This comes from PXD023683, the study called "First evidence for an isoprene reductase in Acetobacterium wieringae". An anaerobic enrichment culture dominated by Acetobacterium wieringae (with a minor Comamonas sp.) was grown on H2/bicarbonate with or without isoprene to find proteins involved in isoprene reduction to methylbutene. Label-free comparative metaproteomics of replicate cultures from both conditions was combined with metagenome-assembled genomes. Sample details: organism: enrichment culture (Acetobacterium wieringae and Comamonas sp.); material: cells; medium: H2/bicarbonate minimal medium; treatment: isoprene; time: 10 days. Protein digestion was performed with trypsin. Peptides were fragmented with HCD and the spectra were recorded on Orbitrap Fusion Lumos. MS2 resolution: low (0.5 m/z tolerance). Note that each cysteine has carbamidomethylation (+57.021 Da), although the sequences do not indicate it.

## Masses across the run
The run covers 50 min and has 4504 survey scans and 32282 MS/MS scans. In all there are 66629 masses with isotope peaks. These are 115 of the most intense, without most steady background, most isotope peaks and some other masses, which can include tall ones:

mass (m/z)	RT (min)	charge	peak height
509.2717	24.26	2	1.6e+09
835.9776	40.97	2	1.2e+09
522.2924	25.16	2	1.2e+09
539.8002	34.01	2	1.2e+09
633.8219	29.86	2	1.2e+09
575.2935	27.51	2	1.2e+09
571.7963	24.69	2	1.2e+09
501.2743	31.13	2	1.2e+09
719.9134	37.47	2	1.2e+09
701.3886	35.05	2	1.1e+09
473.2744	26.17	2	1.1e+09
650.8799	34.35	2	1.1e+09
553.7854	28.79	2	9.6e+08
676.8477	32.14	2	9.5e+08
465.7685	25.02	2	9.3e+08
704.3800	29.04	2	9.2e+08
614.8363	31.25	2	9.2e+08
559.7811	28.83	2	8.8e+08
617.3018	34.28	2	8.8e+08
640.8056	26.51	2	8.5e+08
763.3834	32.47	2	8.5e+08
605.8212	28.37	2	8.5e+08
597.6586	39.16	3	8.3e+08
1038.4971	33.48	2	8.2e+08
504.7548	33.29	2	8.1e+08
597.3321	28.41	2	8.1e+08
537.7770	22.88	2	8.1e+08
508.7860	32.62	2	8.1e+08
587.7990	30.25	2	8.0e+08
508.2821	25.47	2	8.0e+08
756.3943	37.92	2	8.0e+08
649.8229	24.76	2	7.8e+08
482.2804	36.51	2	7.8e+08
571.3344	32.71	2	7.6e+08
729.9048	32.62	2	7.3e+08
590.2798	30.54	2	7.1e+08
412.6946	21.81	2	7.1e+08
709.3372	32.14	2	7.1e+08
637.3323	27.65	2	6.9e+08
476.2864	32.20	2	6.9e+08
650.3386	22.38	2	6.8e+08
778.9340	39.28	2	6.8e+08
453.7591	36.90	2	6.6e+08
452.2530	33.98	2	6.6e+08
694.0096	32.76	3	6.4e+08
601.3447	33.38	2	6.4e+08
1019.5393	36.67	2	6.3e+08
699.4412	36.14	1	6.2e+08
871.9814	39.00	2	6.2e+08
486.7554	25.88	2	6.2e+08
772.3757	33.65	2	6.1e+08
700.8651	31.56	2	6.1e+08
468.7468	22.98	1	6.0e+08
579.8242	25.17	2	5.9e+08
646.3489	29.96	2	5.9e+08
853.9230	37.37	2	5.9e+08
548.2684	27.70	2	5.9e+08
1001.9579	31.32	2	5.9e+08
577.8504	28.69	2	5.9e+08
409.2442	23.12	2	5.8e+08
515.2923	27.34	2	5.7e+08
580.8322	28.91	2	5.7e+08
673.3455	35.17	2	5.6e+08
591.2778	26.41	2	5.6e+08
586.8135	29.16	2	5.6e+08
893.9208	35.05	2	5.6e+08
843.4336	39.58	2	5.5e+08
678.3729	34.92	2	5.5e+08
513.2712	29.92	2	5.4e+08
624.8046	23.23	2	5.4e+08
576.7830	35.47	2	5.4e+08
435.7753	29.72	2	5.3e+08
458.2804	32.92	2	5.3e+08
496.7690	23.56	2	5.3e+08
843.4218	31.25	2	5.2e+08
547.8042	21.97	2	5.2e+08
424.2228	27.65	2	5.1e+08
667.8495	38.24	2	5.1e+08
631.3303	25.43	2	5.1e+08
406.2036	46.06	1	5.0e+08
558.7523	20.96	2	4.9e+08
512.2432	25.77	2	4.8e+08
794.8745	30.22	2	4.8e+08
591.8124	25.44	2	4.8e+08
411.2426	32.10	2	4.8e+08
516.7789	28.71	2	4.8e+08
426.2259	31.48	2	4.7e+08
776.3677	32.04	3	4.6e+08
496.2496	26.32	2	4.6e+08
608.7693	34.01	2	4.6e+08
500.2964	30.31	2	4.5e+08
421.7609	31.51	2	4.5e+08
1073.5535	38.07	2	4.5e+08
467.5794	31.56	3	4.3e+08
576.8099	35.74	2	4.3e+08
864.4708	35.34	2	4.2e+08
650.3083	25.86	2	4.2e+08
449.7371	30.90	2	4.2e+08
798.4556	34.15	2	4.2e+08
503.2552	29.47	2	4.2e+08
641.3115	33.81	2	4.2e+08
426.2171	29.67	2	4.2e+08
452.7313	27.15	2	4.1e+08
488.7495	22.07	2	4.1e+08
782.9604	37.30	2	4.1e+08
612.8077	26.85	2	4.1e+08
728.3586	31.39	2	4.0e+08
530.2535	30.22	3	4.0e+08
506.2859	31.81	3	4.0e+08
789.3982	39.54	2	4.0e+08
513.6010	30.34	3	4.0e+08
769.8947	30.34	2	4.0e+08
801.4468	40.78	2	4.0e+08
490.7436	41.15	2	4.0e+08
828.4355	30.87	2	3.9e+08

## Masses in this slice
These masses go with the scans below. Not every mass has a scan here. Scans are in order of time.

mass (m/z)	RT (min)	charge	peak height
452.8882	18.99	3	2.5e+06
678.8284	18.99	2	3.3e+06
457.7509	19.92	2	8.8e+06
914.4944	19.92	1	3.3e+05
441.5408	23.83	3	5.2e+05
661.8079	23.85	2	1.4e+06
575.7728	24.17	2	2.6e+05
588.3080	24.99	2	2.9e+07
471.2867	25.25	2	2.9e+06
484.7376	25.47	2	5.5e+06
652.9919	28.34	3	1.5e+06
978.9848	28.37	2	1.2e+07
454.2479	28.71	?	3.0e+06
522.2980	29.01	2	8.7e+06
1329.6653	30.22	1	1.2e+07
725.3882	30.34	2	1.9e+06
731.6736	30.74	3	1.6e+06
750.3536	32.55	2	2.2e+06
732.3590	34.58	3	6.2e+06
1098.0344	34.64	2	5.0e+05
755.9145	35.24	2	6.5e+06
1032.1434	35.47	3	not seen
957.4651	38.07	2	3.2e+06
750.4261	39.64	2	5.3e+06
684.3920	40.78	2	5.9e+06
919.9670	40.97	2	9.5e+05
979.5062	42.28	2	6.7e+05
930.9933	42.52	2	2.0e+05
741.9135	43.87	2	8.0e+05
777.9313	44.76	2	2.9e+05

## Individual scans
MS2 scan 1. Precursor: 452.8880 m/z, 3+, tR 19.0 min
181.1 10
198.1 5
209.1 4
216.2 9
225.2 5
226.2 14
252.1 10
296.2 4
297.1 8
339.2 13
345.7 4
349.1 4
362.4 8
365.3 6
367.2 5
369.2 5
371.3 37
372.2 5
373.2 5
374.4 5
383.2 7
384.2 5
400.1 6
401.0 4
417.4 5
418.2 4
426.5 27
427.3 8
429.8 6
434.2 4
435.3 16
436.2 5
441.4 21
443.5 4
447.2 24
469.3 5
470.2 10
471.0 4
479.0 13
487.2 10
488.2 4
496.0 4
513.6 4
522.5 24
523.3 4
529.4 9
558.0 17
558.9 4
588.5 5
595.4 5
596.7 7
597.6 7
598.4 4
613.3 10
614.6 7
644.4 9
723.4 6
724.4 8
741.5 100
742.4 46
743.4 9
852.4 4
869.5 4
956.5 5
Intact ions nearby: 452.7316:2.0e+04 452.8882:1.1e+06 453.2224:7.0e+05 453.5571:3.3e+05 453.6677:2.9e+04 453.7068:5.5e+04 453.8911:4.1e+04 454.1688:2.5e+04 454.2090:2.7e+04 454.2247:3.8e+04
Sequence: QNASSQPDRPEK, probability 0.99
Peak identities: 529.4: y4 | 644.4: y5 +D | 741.5: y6 +P | 371.3: y6++ | 869.5: y7 +Q | 435.3: y7++ | 956.5: y8 +S | 479.0: y8++ | 522.5: y9++ +S | 558.0: y10++ +A | 426.5: y7-H2O++ | 225.2: b2-H2O | 226.2: b2-NH3 | 296.2: b3-H2O | 297.1: b3-NH3 | 383.2: b4-H2O | 447.2: precursor-H2O+++ | 742.4: y6 iso1

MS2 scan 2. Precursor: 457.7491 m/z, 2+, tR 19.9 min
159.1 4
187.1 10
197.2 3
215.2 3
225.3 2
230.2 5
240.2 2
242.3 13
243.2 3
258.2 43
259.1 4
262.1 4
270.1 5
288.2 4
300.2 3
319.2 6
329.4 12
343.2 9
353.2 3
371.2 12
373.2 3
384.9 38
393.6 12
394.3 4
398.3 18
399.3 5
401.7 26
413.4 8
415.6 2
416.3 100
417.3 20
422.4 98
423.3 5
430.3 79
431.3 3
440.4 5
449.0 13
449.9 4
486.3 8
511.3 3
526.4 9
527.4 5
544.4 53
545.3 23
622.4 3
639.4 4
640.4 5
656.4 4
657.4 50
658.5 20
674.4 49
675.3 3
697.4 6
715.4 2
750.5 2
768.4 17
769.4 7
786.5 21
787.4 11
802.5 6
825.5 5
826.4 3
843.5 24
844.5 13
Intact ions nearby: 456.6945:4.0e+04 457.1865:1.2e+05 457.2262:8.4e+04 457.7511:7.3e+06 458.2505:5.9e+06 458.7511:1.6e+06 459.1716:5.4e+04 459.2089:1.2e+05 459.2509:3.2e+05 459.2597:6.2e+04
Sequence: AGEIKPGDK, probability 0.99
Peak identities: 262.1: y2 +DK | 319.2: y3 +G | 416.3: y4 +P | 544.4: y5 +K | 657.4: y6 +I | 329.4: y6++ | 786.5: y7 +E | 843.5: y8 +G | 422.4: y8++ | 258.2: b3 +AGE | 371.2: b4 +I | 768.4: b8 | 398.3: y4-H2O | 526.4: y5-H2O | 639.4: y6-H2O | 640.4: y6-NH3 | 825.5: y8-H2O | 413.4: y8-H2O++ | 240.2: b3-H2O | 353.2: b4-H2O | 750.5: b8-H2O | 230.2: a3 | 343.2: a4 | 384.9: b8++ or y7-H2O++ | 449.0: precursor-H2O++ | 417.3: y4 iso1 | 545.3: y5 iso1 | 658.5: y6 iso1 | 787.4: y7 iso1 | 844.5: y8 iso1

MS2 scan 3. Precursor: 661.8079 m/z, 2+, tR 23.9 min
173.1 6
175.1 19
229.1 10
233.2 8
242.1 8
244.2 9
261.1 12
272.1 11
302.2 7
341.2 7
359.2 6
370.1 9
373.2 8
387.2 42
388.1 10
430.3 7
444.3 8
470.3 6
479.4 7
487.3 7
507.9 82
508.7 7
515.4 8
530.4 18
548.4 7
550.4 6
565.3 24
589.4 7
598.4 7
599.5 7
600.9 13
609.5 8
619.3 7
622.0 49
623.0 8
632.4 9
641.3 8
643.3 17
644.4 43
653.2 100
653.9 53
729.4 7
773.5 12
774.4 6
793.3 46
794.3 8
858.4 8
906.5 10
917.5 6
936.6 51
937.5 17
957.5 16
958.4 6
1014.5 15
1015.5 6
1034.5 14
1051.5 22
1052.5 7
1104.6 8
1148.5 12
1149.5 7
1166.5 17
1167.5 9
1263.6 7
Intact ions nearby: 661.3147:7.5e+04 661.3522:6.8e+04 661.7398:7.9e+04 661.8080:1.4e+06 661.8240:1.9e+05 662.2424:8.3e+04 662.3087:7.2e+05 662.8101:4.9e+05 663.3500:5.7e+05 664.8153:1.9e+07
Sequence: RDDYGGELQNR, probability 0.99
Peak identities: 175.1: y1 +R | 530.4: y4 +LQN | 773.5: y7 +GGE | 936.6: y8 +Y | 1051.5: y9 +D | 1166.5: y10 +D | 272.1: b2 +RD | 387.2: b3 +D | 550.4: b4 +Y | 793.3: b7 +GGE | 906.5: b8 +L | 1034.5: b9 +Q | 1148.5: b10 +N | 641.3: y5-H2O | 370.1: b3-NH3 | 589.4: b5-H2O | 244.2: a2 | 359.2: a3 | 653.2: precursor-H2O++ | 388.1: b3 iso1 | 774.4: y7 iso1 | 794.3: b7 iso1 | 937.5: y8 iso1 | 1052.5: y9 iso1 | 1167.5: y10 iso1

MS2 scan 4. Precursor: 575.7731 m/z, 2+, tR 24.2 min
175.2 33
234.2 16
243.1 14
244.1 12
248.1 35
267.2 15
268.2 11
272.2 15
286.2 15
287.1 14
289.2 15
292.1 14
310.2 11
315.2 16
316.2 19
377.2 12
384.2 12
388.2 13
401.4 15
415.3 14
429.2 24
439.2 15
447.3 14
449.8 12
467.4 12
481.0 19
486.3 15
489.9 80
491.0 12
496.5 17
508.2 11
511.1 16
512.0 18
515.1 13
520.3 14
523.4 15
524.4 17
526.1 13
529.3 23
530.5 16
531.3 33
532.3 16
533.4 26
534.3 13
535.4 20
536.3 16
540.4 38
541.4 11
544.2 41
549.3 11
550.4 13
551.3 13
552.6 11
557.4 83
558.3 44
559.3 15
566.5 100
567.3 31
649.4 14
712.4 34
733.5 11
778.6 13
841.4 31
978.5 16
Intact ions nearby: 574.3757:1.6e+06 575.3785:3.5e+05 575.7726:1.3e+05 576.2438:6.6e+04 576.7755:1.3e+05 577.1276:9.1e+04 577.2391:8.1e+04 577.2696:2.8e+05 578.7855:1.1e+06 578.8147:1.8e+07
Sequence: ATHESETFTK, probability 0.99
Peak identities: 248.1: y2 +TK | 712.4: y6 | 841.4: y7 +E | 978.5: y8 +H | 489.9: y8++ | 540.4: y9++ +T | 310.2: b3 +ATH | 439.2: b4 +E | 526.1: b5 +S | 377.2: y3-H2O | 292.1: b3-H2O | 508.2: b5-H2O | 566.5: precursor-H2O++

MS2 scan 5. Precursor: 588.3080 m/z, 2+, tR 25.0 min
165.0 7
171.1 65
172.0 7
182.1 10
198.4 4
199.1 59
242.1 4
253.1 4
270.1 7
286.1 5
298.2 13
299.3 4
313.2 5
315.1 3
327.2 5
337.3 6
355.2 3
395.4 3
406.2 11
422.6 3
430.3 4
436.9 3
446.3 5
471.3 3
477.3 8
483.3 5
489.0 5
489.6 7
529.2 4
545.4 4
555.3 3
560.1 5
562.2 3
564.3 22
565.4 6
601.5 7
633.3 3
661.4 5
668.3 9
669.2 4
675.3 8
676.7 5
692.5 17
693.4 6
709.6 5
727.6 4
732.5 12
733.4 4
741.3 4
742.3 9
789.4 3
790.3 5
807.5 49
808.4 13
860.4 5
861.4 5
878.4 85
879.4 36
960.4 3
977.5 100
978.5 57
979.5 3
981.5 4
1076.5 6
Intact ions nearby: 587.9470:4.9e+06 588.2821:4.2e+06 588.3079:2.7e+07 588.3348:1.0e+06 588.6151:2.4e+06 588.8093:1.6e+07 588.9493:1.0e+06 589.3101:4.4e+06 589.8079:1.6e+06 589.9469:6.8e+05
Sequence: VVVADQSACVK, probability 0.99
Peak identities: 406.2: y3 +CVK | 477.3: y4 +A | 564.3: y5 +S | 692.5: y6 +Q | 807.5: y7 +D | 878.4: y8 +A | 977.5: y9 +V | 1076.5: y10 +V | 199.1: b2 +VV | 298.2: b3 +V | 675.3: y6-NH3 | 789.4: y7-H2O | 790.3: y7-NH3 | 860.4: y8-H2O | 861.4: y8-NH3 | 960.4: y9-NH3 | 171.1: a2 | 565.4: y5 iso1 | 693.4: y6 iso1 | 808.4: y7 iso1 | 879.4: y8 iso1 | 978.5: y9 iso1

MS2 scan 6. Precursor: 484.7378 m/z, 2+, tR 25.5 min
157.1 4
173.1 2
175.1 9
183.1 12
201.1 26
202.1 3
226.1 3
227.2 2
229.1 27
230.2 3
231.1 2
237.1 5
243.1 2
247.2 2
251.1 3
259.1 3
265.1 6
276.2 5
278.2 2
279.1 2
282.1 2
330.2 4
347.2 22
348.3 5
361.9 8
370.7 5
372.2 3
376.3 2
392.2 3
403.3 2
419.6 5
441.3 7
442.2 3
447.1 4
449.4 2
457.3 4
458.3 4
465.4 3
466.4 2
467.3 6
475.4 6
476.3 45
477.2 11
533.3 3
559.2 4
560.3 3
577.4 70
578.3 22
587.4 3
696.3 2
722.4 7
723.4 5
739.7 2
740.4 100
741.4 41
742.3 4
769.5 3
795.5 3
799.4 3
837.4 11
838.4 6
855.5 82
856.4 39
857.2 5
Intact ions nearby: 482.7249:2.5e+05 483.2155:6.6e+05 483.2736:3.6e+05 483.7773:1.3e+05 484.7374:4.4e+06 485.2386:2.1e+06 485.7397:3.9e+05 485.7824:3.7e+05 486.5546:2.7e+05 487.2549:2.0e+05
Sequence: LDYTEATR, probability 0.99
Peak identities: 175.1: y1 +R | 276.2: y2 +T | 347.2: y3 +A | 476.3: y4 +E | 577.4: y5 +T | 740.4: y6 +Y | 855.5: y7 +D | 229.1: b2 +LD | 392.2: b3 +Y | 157.1: y1-H2O | 259.1: y2-NH3 | 330.2: y3-NH3 | 722.4: y6-H2O | 837.4: y7-H2O | 201.1: a2 | 477.2: y4 iso1 | 578.3: y5 iso1 | 741.4: y6 iso1 | 856.4: y7 iso1

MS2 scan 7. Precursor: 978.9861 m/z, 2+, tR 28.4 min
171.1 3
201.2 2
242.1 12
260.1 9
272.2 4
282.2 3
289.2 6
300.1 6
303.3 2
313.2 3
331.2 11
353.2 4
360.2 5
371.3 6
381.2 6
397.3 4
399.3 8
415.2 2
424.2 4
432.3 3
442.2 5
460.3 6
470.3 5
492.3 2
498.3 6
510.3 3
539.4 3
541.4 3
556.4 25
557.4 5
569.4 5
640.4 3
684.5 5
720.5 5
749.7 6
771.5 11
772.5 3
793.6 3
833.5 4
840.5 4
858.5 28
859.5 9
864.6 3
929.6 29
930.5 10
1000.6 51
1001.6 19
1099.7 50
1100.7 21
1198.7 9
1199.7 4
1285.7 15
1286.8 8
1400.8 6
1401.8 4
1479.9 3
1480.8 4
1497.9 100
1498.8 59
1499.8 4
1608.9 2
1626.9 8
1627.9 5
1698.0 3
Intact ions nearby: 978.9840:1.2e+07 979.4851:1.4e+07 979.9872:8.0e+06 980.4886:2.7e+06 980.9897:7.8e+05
Sequence: STAAEPDSVVAASSQPVAGGR, probability 0.99
Peak identities: 289.2: y3 +GGR | 360.2: y4 +A | 556.4: y6 +PV | 684.5: y7 +Q | 771.5: y8 +S | 929.6: y10 +AS | 1000.6: y11 +A | 1099.7: y12 +V | 1198.7: y13 +V | 1285.7: y14 +S | 1400.8: y15 +D | 1497.9: y16 +P | 749.7: y16++ | 1626.9: y17 +E | 260.1: b3 +STA | 331.2: b4 +A | 460.3: b5 +E | 272.2: y3-NH3 | 1479.9: y16-H2O | 1608.9: y17-H2O | 171.1: b2-H2O | 242.1: b3-H2O | 313.2: b4-H2O | 442.2: b5-H2O | 303.3: a4 | 432.3: a5 | 858.5: y9 or b9 | 772.5: y8 iso1 | 930.5: y10 iso1 | 1001.6: y11 iso1 | 1100.7: y12 iso1 | 1199.7: y13 iso1 | 1286.8: y14 iso1 | 1627.9: y17 iso1

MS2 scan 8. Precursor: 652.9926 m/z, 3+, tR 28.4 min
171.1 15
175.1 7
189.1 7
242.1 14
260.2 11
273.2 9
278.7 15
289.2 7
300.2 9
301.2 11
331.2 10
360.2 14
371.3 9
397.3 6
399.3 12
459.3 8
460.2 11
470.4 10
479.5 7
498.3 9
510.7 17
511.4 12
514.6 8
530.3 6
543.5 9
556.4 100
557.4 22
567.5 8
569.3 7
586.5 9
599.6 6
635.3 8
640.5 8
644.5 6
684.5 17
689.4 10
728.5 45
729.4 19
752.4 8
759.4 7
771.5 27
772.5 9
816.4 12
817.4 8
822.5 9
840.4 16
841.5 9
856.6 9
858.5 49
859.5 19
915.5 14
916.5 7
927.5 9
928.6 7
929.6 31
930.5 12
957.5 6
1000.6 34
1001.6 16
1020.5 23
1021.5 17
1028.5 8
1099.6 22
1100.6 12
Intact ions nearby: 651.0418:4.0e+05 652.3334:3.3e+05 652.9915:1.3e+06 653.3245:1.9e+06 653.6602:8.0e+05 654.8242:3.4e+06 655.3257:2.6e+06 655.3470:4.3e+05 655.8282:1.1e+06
Same neutral mass as scan 7, at another charge and at about the same time. The peaks in common include that scan's b5, y3, y4, y6, y7, y8, y10 and y11.
Sequence: STAAEPDSVVAASSQPVAGGR, probability 0.99
Peak identities: 175.1: y1 +R | 289.2: y3 +GG | 360.2: y4 +A | 459.3: y5 +V | 556.4: y6 +P | 278.7: y6++ | 684.5: y7 +Q | 771.5: y8 +S | 858.5: y9 +S | 929.6: y10 +A | 1000.6: y11 +A | 189.1: b2 +ST | 260.2: b3 +A | 331.2: b4 +A | 460.2: b5 +E | 759.4: b8 +PDS | 957.5: b10 +VV | 479.5: b10++ | 1028.5: b11 +A | 171.1: b2-H2O | 242.1: b3-H2O | 470.4: b10-H2O++ | 840.4: b9-H2O or y9-H2O | 1099.6: y12 or b12 | 772.5: y8 iso1 | 859.5: y9 iso1 | 930.5: y10 iso1 | 1001.6: y11 iso1

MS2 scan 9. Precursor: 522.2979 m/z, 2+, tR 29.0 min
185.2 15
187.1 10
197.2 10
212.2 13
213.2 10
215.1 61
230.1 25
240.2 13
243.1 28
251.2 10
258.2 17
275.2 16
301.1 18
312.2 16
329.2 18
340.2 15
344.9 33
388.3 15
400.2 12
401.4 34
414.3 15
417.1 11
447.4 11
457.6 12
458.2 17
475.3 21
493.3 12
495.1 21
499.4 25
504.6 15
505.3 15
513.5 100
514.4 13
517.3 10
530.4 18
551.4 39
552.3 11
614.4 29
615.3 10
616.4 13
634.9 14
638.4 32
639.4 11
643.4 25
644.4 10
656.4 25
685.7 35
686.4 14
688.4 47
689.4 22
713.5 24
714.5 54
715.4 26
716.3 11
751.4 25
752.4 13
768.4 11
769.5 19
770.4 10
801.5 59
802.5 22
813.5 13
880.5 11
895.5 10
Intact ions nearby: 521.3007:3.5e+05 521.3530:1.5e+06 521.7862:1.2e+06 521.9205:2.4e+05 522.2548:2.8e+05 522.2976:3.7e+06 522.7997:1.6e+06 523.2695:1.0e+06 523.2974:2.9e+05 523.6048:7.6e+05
Sequence: EILHYLQK, probability 0.99
Peak identities: 275.2: y2 +QK | 388.3: y3 +L | 551.4: y4 +Y | 688.4: y5 +H | 344.9: y5++ | 801.5: y6 +L | 401.4: y6++ | 243.1: b2 +EI | 493.3: b4 +LH | 656.4: b5 +Y | 769.5: b6 +L | 258.2: y2-NH3 | 475.3: b4-H2O | 638.4: b5-H2O | 880.5: b7-NH3 | 215.1: a2 | 513.5: precursor-H2O++ | 552.3: y4 iso1 | 639.4: b5-H2O iso1 | 689.4: y5 iso1 | 770.4: b6 iso1 | 802.5: y6 iso1

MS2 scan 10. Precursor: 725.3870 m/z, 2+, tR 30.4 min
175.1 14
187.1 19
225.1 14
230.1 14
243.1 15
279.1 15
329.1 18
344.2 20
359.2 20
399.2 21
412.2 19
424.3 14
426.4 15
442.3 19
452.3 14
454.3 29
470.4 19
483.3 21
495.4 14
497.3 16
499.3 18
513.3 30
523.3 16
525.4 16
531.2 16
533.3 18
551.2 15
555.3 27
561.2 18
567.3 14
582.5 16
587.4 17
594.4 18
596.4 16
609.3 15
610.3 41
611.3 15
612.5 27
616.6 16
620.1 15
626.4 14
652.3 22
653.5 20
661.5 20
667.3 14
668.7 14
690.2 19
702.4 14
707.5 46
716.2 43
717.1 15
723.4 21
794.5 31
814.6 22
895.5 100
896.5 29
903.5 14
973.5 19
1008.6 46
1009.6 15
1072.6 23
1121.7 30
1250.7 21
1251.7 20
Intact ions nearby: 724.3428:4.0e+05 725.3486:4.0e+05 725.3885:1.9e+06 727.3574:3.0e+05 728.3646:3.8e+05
Sequence: AKELITAAGFDASR, probability 0.99
Peak identities: 175.1: y1 +R | 652.3: y6 | 723.4: y7 +A | 794.5: y8 +A | 895.5: y9 +T | 1008.6: y10 +I | 1121.7: y11 +L | 1250.7: y12 +E | 690.2: y13++ +K | 329.1: b3 +AKE | 442.3: b4 +L | 555.3: b5 +I | 424.3: b4-H2O | 716.2: precursor-H2O++ | 896.5: y9 iso1 | 1009.6: y10 iso1 | 1251.7: y12 iso1

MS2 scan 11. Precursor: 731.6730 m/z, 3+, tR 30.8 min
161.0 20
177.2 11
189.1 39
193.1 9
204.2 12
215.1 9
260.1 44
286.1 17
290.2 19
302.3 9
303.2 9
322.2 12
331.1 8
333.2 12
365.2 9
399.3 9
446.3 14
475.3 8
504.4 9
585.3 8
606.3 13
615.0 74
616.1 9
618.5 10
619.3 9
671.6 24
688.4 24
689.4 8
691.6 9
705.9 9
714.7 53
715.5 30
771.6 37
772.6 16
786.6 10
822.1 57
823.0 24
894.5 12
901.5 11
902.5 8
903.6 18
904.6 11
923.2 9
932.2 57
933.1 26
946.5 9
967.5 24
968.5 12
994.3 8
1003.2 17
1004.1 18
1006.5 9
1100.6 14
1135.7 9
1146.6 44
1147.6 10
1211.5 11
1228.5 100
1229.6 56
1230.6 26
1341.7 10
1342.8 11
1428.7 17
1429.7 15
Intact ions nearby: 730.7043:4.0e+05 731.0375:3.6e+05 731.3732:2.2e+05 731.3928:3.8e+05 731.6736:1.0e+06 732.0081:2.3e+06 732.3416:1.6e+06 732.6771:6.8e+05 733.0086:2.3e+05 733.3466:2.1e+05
Sequence: GMAAGYTLSLPDDDRQHMSK, probability 0.99
Peak identities: 365.2: y3 +MSK | 786.6: y6 +RQH | 901.5: y7 +D | 1228.5: y10 +PDD | 615.0: y10++ | 1341.7: y11 +L | 671.6: y11++ | 1428.7: y12 +S | 714.7: y12++ | 771.6: y13++ +L | 822.1: y14++ +T | 903.6: y15++ +Y | 932.2: y16++ +G | 967.5: y17++ +A | 1003.2: y18++ +A | 189.1: b2 +GM | 260.1: b3 +A | 331.1: b4 +A | 1211.5: y10-NH3 | 894.5: y15-H2O++ | 161.0: a2 | 303.2: a4 | 902.5: y7 iso1 | 1229.6: y10 iso1 | 1429.7: y12 iso1

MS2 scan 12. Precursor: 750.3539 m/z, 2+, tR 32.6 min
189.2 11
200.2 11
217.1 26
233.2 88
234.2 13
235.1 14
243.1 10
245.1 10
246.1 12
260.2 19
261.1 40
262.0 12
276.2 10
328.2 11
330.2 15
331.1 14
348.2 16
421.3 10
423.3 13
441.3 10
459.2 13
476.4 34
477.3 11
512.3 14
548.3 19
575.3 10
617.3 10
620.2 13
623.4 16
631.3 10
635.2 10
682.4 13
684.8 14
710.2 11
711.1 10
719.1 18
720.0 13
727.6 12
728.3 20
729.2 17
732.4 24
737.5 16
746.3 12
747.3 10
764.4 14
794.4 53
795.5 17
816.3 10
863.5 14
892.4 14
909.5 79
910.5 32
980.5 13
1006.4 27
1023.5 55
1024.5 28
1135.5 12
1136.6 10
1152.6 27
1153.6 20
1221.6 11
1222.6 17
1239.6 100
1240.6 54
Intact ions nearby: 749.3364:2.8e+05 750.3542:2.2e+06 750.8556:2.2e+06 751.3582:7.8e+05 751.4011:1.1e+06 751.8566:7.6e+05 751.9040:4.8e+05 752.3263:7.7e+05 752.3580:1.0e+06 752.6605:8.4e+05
Sequence: LFSENN(deam)GNFSEIK, probability 0.90
Peak identities: 260.2: y2 +IK | 476.4: y4 +SE | 623.4: y5 +F | 737.5: y6 +N | 794.4: y7 +G | 909.5: y8 +N(deam) | 1023.5: y9 +N | 512.3: y9++ | 1152.6: y10 +E | 1239.6: y11 +S | 261.1: b2 +LF | 348.2: b3 +S | 477.3: b4 +E | 892.4: y8-NH3 | 1135.5: y10-NH3 | 1221.6: y11-H2O | 243.1: b2-H2O | 330.2: b3-H2O | 746.3: b7-NH3 | 1006.4: b9-H2O | 233.2: a2 | 459.2: b4-H2O or y4-NH3 | 1222.6: b11-H2O or y11-NH3 | 795.5: y7 iso1 | 910.5: y8 iso1 | 1136.6: y10-NH3 iso1 | 1153.6: y10 iso1

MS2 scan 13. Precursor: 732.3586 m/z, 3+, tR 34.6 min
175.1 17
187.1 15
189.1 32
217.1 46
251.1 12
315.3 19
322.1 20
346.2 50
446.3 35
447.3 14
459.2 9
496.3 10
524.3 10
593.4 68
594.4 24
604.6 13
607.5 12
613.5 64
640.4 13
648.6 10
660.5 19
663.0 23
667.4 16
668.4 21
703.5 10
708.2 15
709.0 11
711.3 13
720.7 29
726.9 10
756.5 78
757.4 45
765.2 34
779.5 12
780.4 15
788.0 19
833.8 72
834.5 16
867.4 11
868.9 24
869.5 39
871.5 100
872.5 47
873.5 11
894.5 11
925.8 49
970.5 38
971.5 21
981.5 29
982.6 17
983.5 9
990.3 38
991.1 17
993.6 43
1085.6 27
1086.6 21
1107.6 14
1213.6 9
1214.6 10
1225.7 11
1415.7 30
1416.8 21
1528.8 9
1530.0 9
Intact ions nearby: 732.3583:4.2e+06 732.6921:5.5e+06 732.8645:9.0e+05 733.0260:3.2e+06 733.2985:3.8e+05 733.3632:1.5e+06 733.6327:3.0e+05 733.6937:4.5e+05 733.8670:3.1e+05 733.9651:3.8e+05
Sequence: SEELAHLSDKDVDYFSALR, probability 0.99
Peak identities: 175.1: y1 +R | 446.3: y4 +SAL | 593.4: y5 +F | 756.5: y6 +Y | 871.5: y7 +D | 970.5: y8 +V | 1085.6: y9 +D | 1213.6: y10 +K | 607.5: y10++ | 1415.7: y12 +SD | 708.2: y12++ | 1528.8: y13 +L | 765.2: y13++ | 833.8: y14++ +H | 868.9: y15++ +A | 925.8: y16++ +L | 990.3: y17++ +E | 660.5: y17+++ | 703.5: y18+++ +E | 217.1: b2 +SE | 346.2: b3 +E | 459.2: b4 +L | 667.4: b6 +AH | 780.4: b7 +L | 867.4: b8 +S | 1225.7: b11 +DKD | 613.5: b11++ | 663.0: b12++ +V | 720.7: b13++ +D | 189.1: a2 | 447.3: y4 iso1 | 594.4: y5 iso1 | 757.4: y6 iso1 | 872.5: y7 iso1 | 971.5: y8 iso1 | 1086.6: y9 iso1 | 1416.8: y12 iso1 | 1530.0: y13 iso1

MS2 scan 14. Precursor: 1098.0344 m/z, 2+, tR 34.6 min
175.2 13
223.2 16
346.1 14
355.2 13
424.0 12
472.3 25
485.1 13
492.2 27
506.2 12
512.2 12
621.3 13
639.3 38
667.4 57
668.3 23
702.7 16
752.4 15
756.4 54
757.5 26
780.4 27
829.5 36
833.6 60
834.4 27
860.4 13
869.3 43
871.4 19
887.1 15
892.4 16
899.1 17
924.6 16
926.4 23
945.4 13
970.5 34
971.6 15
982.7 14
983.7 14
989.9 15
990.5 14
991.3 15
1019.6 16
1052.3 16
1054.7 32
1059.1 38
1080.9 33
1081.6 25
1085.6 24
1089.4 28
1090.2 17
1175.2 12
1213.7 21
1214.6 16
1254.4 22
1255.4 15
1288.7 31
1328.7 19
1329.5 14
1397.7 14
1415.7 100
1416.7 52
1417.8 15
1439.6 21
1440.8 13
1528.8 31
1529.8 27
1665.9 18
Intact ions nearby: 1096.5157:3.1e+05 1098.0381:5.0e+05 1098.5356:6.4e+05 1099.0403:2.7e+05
The same neutral mass as scan 13, at another charge and at about the same time. Shared peaks include scan 13's y8, y9, y10, y12, y13, y14++, y15++ and y17++.
Sequence: SEELAHLSDKDVDYFSALR, probability 0.99
Peak identities: 175.2: y1 +R | 756.4: y6 | 871.4: y7 +D | 970.5: y8 +V | 1085.6: y9 +D | 1213.7: y10 +K | 1328.7: y11 +D | 1415.7: y12 +S | 1528.8: y13 +L | 1665.9: y14 +H | 833.6: y14++ | 869.3: y15++ +A | 990.5: y17++ +EL | 1054.7: y18++ +E | 346.1: b3 +SEE | 667.4: b6 +LAH | 780.4: b7 +L | 1439.6: b13 | 1397.7: y12-H2O | 512.2: b5-H2O | 639.3: a6 | 752.4: a7 | 1089.4: precursor-H2O++ | 668.3: b6 iso1 | 757.5: y6 iso1 | 971.6: y8 iso1 | 1214.6: y10 iso1 | 1329.5: y11 iso1 | 1416.7: y12 iso1 | 1440.8: b13 iso1 | 1529.8: y13 iso1

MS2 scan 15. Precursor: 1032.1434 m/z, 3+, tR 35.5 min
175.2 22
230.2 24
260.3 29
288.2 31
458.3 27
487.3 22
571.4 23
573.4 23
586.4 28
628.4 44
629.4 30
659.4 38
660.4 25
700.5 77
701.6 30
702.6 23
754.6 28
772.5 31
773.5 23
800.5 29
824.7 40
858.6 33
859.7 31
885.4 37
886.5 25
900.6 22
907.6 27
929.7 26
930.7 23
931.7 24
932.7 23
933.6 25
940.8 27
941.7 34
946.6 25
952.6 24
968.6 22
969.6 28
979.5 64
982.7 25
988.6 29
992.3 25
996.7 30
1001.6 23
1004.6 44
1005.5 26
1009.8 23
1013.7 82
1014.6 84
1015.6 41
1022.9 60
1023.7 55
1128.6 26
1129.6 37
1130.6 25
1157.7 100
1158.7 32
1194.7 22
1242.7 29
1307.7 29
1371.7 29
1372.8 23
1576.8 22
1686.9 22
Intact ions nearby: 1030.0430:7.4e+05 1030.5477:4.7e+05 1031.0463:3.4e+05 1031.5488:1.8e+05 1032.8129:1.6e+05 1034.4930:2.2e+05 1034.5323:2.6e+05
Sequence: unidentified

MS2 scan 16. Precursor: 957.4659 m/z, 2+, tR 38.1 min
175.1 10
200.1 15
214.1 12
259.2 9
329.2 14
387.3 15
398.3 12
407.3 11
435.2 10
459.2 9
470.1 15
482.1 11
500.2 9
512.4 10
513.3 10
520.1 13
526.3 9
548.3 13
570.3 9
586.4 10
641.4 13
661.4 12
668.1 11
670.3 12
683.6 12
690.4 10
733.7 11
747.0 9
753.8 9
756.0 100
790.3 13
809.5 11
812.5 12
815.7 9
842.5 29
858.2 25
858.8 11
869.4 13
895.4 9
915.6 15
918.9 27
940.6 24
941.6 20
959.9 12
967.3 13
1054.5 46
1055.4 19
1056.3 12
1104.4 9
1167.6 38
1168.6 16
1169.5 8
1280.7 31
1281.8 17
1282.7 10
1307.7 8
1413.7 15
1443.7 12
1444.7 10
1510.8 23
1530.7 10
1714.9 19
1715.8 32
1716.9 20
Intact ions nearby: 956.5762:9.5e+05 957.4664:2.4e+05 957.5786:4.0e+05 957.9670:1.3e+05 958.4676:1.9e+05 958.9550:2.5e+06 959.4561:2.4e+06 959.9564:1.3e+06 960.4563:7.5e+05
Sequence: AQPSSYLLNAIDDSYTR, probability 0.99
Peak identities: 175.1: y1 +R | 526.3: y4 +SYT | 641.4: y5 +D | 869.4: y7 +ID | 940.6: y8 +A | 1054.5: y9 +N | 1167.6: y10 +L | 1280.7: y11 +L | 1443.7: y12 +Y | 1530.7: y13 +S | 809.5: y14++ +S | 1714.9: y15 +P | 858.2: y15++ | 200.1: b2 +AQ | 259.2: y2-NH3 | 842.5: b8-H2O | 1055.4: y9 iso1 | 1168.6: y10 iso1 | 1281.8: y11 iso1 | 1444.7: y12 iso1

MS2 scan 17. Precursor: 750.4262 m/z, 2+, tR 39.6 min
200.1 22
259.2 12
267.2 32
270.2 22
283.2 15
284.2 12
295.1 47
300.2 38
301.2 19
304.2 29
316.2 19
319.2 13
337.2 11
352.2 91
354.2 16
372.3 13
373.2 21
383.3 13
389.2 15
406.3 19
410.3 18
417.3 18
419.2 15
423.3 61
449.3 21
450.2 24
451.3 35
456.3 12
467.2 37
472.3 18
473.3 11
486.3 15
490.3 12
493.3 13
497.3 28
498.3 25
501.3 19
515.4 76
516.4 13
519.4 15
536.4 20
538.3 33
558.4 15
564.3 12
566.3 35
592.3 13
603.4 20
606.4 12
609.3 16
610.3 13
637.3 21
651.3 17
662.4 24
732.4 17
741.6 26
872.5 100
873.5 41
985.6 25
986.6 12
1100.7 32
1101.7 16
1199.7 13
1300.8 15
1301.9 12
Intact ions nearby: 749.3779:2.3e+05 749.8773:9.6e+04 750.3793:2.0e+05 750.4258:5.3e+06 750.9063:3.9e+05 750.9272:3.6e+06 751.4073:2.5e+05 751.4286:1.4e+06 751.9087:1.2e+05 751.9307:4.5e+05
Sequence: QATVDLPLFPVTAK, probability 0.99
Peak identities: 319.2: y3 +TAK | 515.4: y5 +PV | 662.4: y6 +F | 872.5: y8 +PL | 1100.7: y10 +DL | 1199.7: y11 +V | 1300.8: y12 +T | 200.1: b2 +QA | 301.2: b3 +T | 283.2: b3-H2O | 383.3: b4-NH3 | 497.3: b5-H2O | 372.3: a4 | 985.6: y9 or b9 | 741.6: precursor-H2O++ | 516.4: y5 iso1 | 873.5: y8 iso1 | 1101.7: y10 iso1 | 1301.9: y12 iso1

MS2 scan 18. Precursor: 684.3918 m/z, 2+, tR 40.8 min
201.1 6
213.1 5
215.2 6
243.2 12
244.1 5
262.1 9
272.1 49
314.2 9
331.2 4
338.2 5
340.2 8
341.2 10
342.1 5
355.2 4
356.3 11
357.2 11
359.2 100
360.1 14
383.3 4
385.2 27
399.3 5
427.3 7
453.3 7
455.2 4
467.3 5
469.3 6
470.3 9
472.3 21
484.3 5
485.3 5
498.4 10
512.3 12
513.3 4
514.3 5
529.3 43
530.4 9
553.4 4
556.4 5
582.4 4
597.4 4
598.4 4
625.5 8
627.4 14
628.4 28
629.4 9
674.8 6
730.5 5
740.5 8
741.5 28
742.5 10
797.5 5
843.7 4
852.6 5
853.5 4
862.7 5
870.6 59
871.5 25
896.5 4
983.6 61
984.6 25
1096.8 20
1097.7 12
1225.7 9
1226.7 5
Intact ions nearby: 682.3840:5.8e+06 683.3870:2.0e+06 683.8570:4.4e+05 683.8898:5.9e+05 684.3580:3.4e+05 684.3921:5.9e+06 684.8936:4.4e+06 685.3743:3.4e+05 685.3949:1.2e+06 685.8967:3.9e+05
Sequence: AAELLELVGLPDK, probability 0.99
Peak identities: 262.1: y2 +DK | 359.2: y3 +P | 472.3: y4 +L | 529.3: y5 +G | 628.4: y6 +V | 741.5: y7 +L | 870.6: y8 +E | 983.6: y9 +L | 1096.8: y10 +L | 1225.7: y11 +E | 272.1: b3 +AAE | 385.2: b4 +L | 498.4: b5 +L | 627.4: b6 +E | 740.5: b7 +L | 896.5: b9 +VG | 341.2: y3-H2O | 512.3: y5-NH3 | 852.6: y8-H2O | 357.2: a4 | 470.3: a5 | 360.1: y3 iso1 | 513.3: y5-NH3 iso1 | 530.4: y5 iso1 | 629.4: y6 iso1 | 742.5: y7 iso1 | 871.5: y8 iso1 | 984.6: y9 iso1 | 1097.7: y10 iso1 | 1226.7: y11 iso1

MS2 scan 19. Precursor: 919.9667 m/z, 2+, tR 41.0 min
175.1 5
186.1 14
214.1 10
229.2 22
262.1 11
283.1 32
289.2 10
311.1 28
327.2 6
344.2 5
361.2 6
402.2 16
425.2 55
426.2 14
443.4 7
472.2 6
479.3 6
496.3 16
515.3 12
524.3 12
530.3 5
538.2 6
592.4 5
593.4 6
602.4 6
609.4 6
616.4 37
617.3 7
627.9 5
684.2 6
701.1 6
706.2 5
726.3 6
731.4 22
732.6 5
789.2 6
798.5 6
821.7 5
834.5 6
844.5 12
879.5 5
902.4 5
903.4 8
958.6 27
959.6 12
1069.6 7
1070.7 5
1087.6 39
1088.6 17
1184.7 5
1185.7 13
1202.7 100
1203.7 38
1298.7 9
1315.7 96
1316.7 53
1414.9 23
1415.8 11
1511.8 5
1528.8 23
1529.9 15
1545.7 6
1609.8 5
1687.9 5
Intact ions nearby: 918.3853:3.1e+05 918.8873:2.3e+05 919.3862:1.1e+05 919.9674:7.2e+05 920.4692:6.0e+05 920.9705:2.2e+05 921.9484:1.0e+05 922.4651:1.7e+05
Sequence: YFNVLDENLDTIINR, probability 0.99
Peak identities: 175.1: y1 +R | 289.2: y2 +N | 402.2: y3 +I | 515.3: y4 +I | 616.4: y5 +T | 731.4: y6 +D | 844.5: y7 +L | 958.6: y8 +N | 1087.6: y9 +E | 1202.7: y10 +D | 1315.7: y11 +L | 1414.9: y12 +V | 1528.8: y13 +N | 311.1: b2 +YF | 425.2: b3 +N | 524.3: b4 +V | 1069.6: y9-H2O | 1184.7: y10-H2O | 1185.7: y10-NH3 | 1298.7: y11-NH3 | 1511.8: y13-NH3 | 283.1: a2 | 496.3: a4 | 609.4: a5 | 426.2: b3 iso1 | 617.3: y5 iso1 | 732.6: y6 iso1 | 959.6: y8 iso1 | 1088.6: y9 iso1 | 1203.7: y10 iso1 | 1316.7: y11 iso1 | 1415.8: y12 iso1 | 1529.9: y13 iso1

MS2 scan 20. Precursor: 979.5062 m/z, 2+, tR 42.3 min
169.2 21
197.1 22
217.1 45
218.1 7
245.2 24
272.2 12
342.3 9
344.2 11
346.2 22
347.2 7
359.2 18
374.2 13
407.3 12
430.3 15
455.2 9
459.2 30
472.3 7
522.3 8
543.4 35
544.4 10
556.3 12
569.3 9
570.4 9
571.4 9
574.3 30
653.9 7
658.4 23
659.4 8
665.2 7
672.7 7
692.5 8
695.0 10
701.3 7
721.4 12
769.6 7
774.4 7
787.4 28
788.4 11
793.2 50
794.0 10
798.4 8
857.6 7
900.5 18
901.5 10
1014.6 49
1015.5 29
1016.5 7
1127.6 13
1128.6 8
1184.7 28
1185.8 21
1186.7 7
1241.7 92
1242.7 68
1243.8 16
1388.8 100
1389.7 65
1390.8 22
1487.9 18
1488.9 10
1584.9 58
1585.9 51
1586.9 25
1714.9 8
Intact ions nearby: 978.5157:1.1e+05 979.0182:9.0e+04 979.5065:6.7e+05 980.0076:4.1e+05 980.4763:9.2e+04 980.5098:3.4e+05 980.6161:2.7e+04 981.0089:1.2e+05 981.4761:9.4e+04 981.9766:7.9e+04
Sequence: MIEPVFGGINLEDIASPR, probability 0.99
Peak identities: 272.2: y2 +PR | 359.2: y3 +S | 430.3: y4 +A | 543.4: y5 +I | 658.4: y6 +D | 787.4: y7 +E | 900.5: y8 +L | 1014.6: y9 +N | 1127.6: y10 +I | 1184.7: y11 +G | 1241.7: y12 +G | 1388.8: y13 +F | 695.0: y13++ | 1487.9: y14 +V | 1584.9: y15 +P | 793.2: y15++ | 857.6: y16++ +E | 245.2: b2 +MI | 374.2: b3 +E | 570.4: b5 +PV | 774.4: b7 +FG | 342.3: y3-NH3 | 769.6: y7-H2O | 217.1: a2 | 346.2: a3 | 544.4: y5 iso1 | 659.4: y6 iso1 | 788.4: y7 iso1 | 901.5: y8 iso1 | 1015.5: y9 iso1 | 1128.6: y10 iso1 | 1185.8: y11 iso1 | 1242.7: y12 iso1 | 1389.7: y13 iso1 | 1488.9: y14 iso1 | 1585.9: y15 iso1

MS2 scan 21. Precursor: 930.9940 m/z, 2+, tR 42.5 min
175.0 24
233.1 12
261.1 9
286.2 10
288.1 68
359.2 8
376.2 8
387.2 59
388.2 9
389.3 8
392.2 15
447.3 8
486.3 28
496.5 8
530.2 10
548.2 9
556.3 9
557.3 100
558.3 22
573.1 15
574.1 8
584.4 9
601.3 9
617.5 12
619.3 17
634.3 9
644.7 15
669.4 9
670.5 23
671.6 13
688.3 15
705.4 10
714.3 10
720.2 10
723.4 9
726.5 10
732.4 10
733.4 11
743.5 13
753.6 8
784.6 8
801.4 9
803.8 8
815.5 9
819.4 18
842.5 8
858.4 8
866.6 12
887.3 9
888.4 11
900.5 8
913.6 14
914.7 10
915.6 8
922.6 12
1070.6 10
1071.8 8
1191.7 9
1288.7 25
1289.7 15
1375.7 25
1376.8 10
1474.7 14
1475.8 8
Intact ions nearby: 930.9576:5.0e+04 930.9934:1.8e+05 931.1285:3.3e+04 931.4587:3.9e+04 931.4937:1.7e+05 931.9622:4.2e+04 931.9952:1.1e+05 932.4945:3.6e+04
Sequence: (carb)-MIVVSPYDATAIPAIEK, probability 0.90
Peak identities: 389.3: y3 +IEK | 557.3: y5 +PA | 842.5: y8 +TAI | 913.6: y9 +A | 1191.7: y11 +YD | 1288.7: y12 +P | 1375.7: y13 +S | 688.3: y13++ | 1474.7: y14 +V | 175.0: b1 +(carb)-M | 288.1: b2 +I | 387.2: b3 +V | 486.3: b4 +V | 723.4: y7-H2O | 815.5: b7-H2O | 359.2: a3 | 670.5: y6 or b6 | 388.2: b3 iso1 | 558.3: y5 iso1 | 914.7: y9 iso1 | 1289.7: y12 iso1 | 1376.8: y13 iso1 | 1475.8: y14 iso1

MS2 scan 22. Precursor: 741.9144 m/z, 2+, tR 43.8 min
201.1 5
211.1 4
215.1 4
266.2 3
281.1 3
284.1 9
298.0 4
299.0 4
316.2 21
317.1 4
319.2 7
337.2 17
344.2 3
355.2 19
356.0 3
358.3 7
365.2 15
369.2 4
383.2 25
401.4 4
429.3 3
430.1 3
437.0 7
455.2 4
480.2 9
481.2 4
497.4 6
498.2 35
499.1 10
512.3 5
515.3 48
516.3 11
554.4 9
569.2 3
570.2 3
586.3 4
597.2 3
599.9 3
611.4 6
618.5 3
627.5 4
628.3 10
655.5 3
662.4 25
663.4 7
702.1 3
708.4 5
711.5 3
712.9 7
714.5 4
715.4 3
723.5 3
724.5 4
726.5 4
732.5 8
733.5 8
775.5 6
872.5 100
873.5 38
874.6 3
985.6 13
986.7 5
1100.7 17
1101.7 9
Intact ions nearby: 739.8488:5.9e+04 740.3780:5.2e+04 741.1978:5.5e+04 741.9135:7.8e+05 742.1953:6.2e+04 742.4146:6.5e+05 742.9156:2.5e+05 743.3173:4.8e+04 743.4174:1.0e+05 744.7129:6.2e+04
Against scan 17, this peptide measures about 17.02 Da lighter. The peaks in common include that scan's y3, y5, y6, y8 and y10. Moved by the same mass: scan 17's b3 to 284.1.
Sequence: (pyro)-QATVDLPLFPVTAK, probability 0.99
Peak identities: 319.2: y3 +TAK | 515.3: y5 +PV | 662.4: y6 +F | 775.5: y7 +L | 872.5: y8 +P | 985.6: y9 +L | 1100.7: y10 +D | 284.1: b3 +(pyro)-QAT | 383.2: b4 +V | 498.2: b5 +D | 611.4: b6 +L | 708.4: b7 +P | 201.1: y2-NH3 | 266.2: b3-H2O | 365.2: b4-H2O | 480.2: b5-H2O | 355.2: a4 | 499.1: b5 iso1 | 516.3: y5 iso1 | 663.4: y6 iso1 | 873.5: y8 iso1 | 986.7: y9 iso1 | 1101.7: y10 iso1

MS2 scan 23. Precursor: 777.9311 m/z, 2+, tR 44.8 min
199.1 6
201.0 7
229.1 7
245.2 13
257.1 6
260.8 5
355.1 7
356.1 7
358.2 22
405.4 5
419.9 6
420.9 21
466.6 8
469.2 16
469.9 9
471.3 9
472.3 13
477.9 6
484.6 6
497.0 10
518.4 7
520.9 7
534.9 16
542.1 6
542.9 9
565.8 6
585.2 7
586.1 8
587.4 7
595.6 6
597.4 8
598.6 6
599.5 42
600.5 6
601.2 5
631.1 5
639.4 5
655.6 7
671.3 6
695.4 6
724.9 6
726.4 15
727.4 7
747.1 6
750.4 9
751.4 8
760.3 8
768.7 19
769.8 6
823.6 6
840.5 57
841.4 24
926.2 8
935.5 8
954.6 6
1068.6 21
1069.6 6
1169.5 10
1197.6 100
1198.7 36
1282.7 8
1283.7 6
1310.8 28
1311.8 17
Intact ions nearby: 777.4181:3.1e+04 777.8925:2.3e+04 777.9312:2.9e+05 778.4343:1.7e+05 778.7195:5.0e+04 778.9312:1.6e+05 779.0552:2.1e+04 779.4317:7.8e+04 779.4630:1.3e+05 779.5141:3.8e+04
Sequence: VRDLLENPMEILL, probability 0.95
Peak identities: 245.2: y2 +LL | 358.2: y3 +I | 597.4: b5 | 726.4: b6 +E | 840.5: b7 +N | 420.9: b7++ | 1068.6: b9 +PM | 534.9: b9++ | 1197.6: b10 +E | 599.5: b10++ | 1310.8: b11 +I | 823.6: b7-NH3 | 768.7: precursor-H2O++ | 727.4: b6 iso1 | 841.4: b7 iso1 | 1069.6: b9 iso1 | 1198.7: b10 iso1 | 1311.8: b11 iso1

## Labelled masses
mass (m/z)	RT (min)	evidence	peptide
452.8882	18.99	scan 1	QNASSQPDRPEK
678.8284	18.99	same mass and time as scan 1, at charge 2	QNASSQPDRPEK
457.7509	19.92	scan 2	AGEIKPGDK
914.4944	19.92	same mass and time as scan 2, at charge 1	AGEIKPGDK
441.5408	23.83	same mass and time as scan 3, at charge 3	RDDYGGELQNR
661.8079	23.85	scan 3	RDDYGGELQNR
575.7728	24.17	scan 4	ATHESETFTK
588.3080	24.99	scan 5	VVVADQSACVK
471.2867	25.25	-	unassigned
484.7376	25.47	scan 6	LDYTEATR
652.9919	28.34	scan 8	STAAEPDSVVAASSQPVAGGR
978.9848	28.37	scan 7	STAAEPDSVVAASSQPVAGGR
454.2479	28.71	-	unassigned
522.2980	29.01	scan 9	EILHYLQK
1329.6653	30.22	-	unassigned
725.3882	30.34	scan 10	AKELITAAGFDASR
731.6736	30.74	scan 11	GMAAGYTLSLPDDDRQHMSK
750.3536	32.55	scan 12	LFSENN(deam)GNFSEIK
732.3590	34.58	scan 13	SEELAHLSDKDVDYFSALR
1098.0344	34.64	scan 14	SEELAHLSDKDVDYFSALR
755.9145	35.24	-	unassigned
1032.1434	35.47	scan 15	unassigned
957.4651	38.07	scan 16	AQPSSYLLNAIDDSYTR
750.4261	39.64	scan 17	QATVDLPLFPVTAK
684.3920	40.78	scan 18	AAELLELVGLPDK
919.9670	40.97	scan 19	YFNVLDENLDTIINR
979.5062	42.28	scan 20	MIEPVFGGINLEDIASPR
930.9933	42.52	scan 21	(carb)-MIVVSPYDATAIPAIEK
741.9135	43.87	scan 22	(pyro)-QATVDLPLFPVTAK
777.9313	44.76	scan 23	VRDLLENPMEILL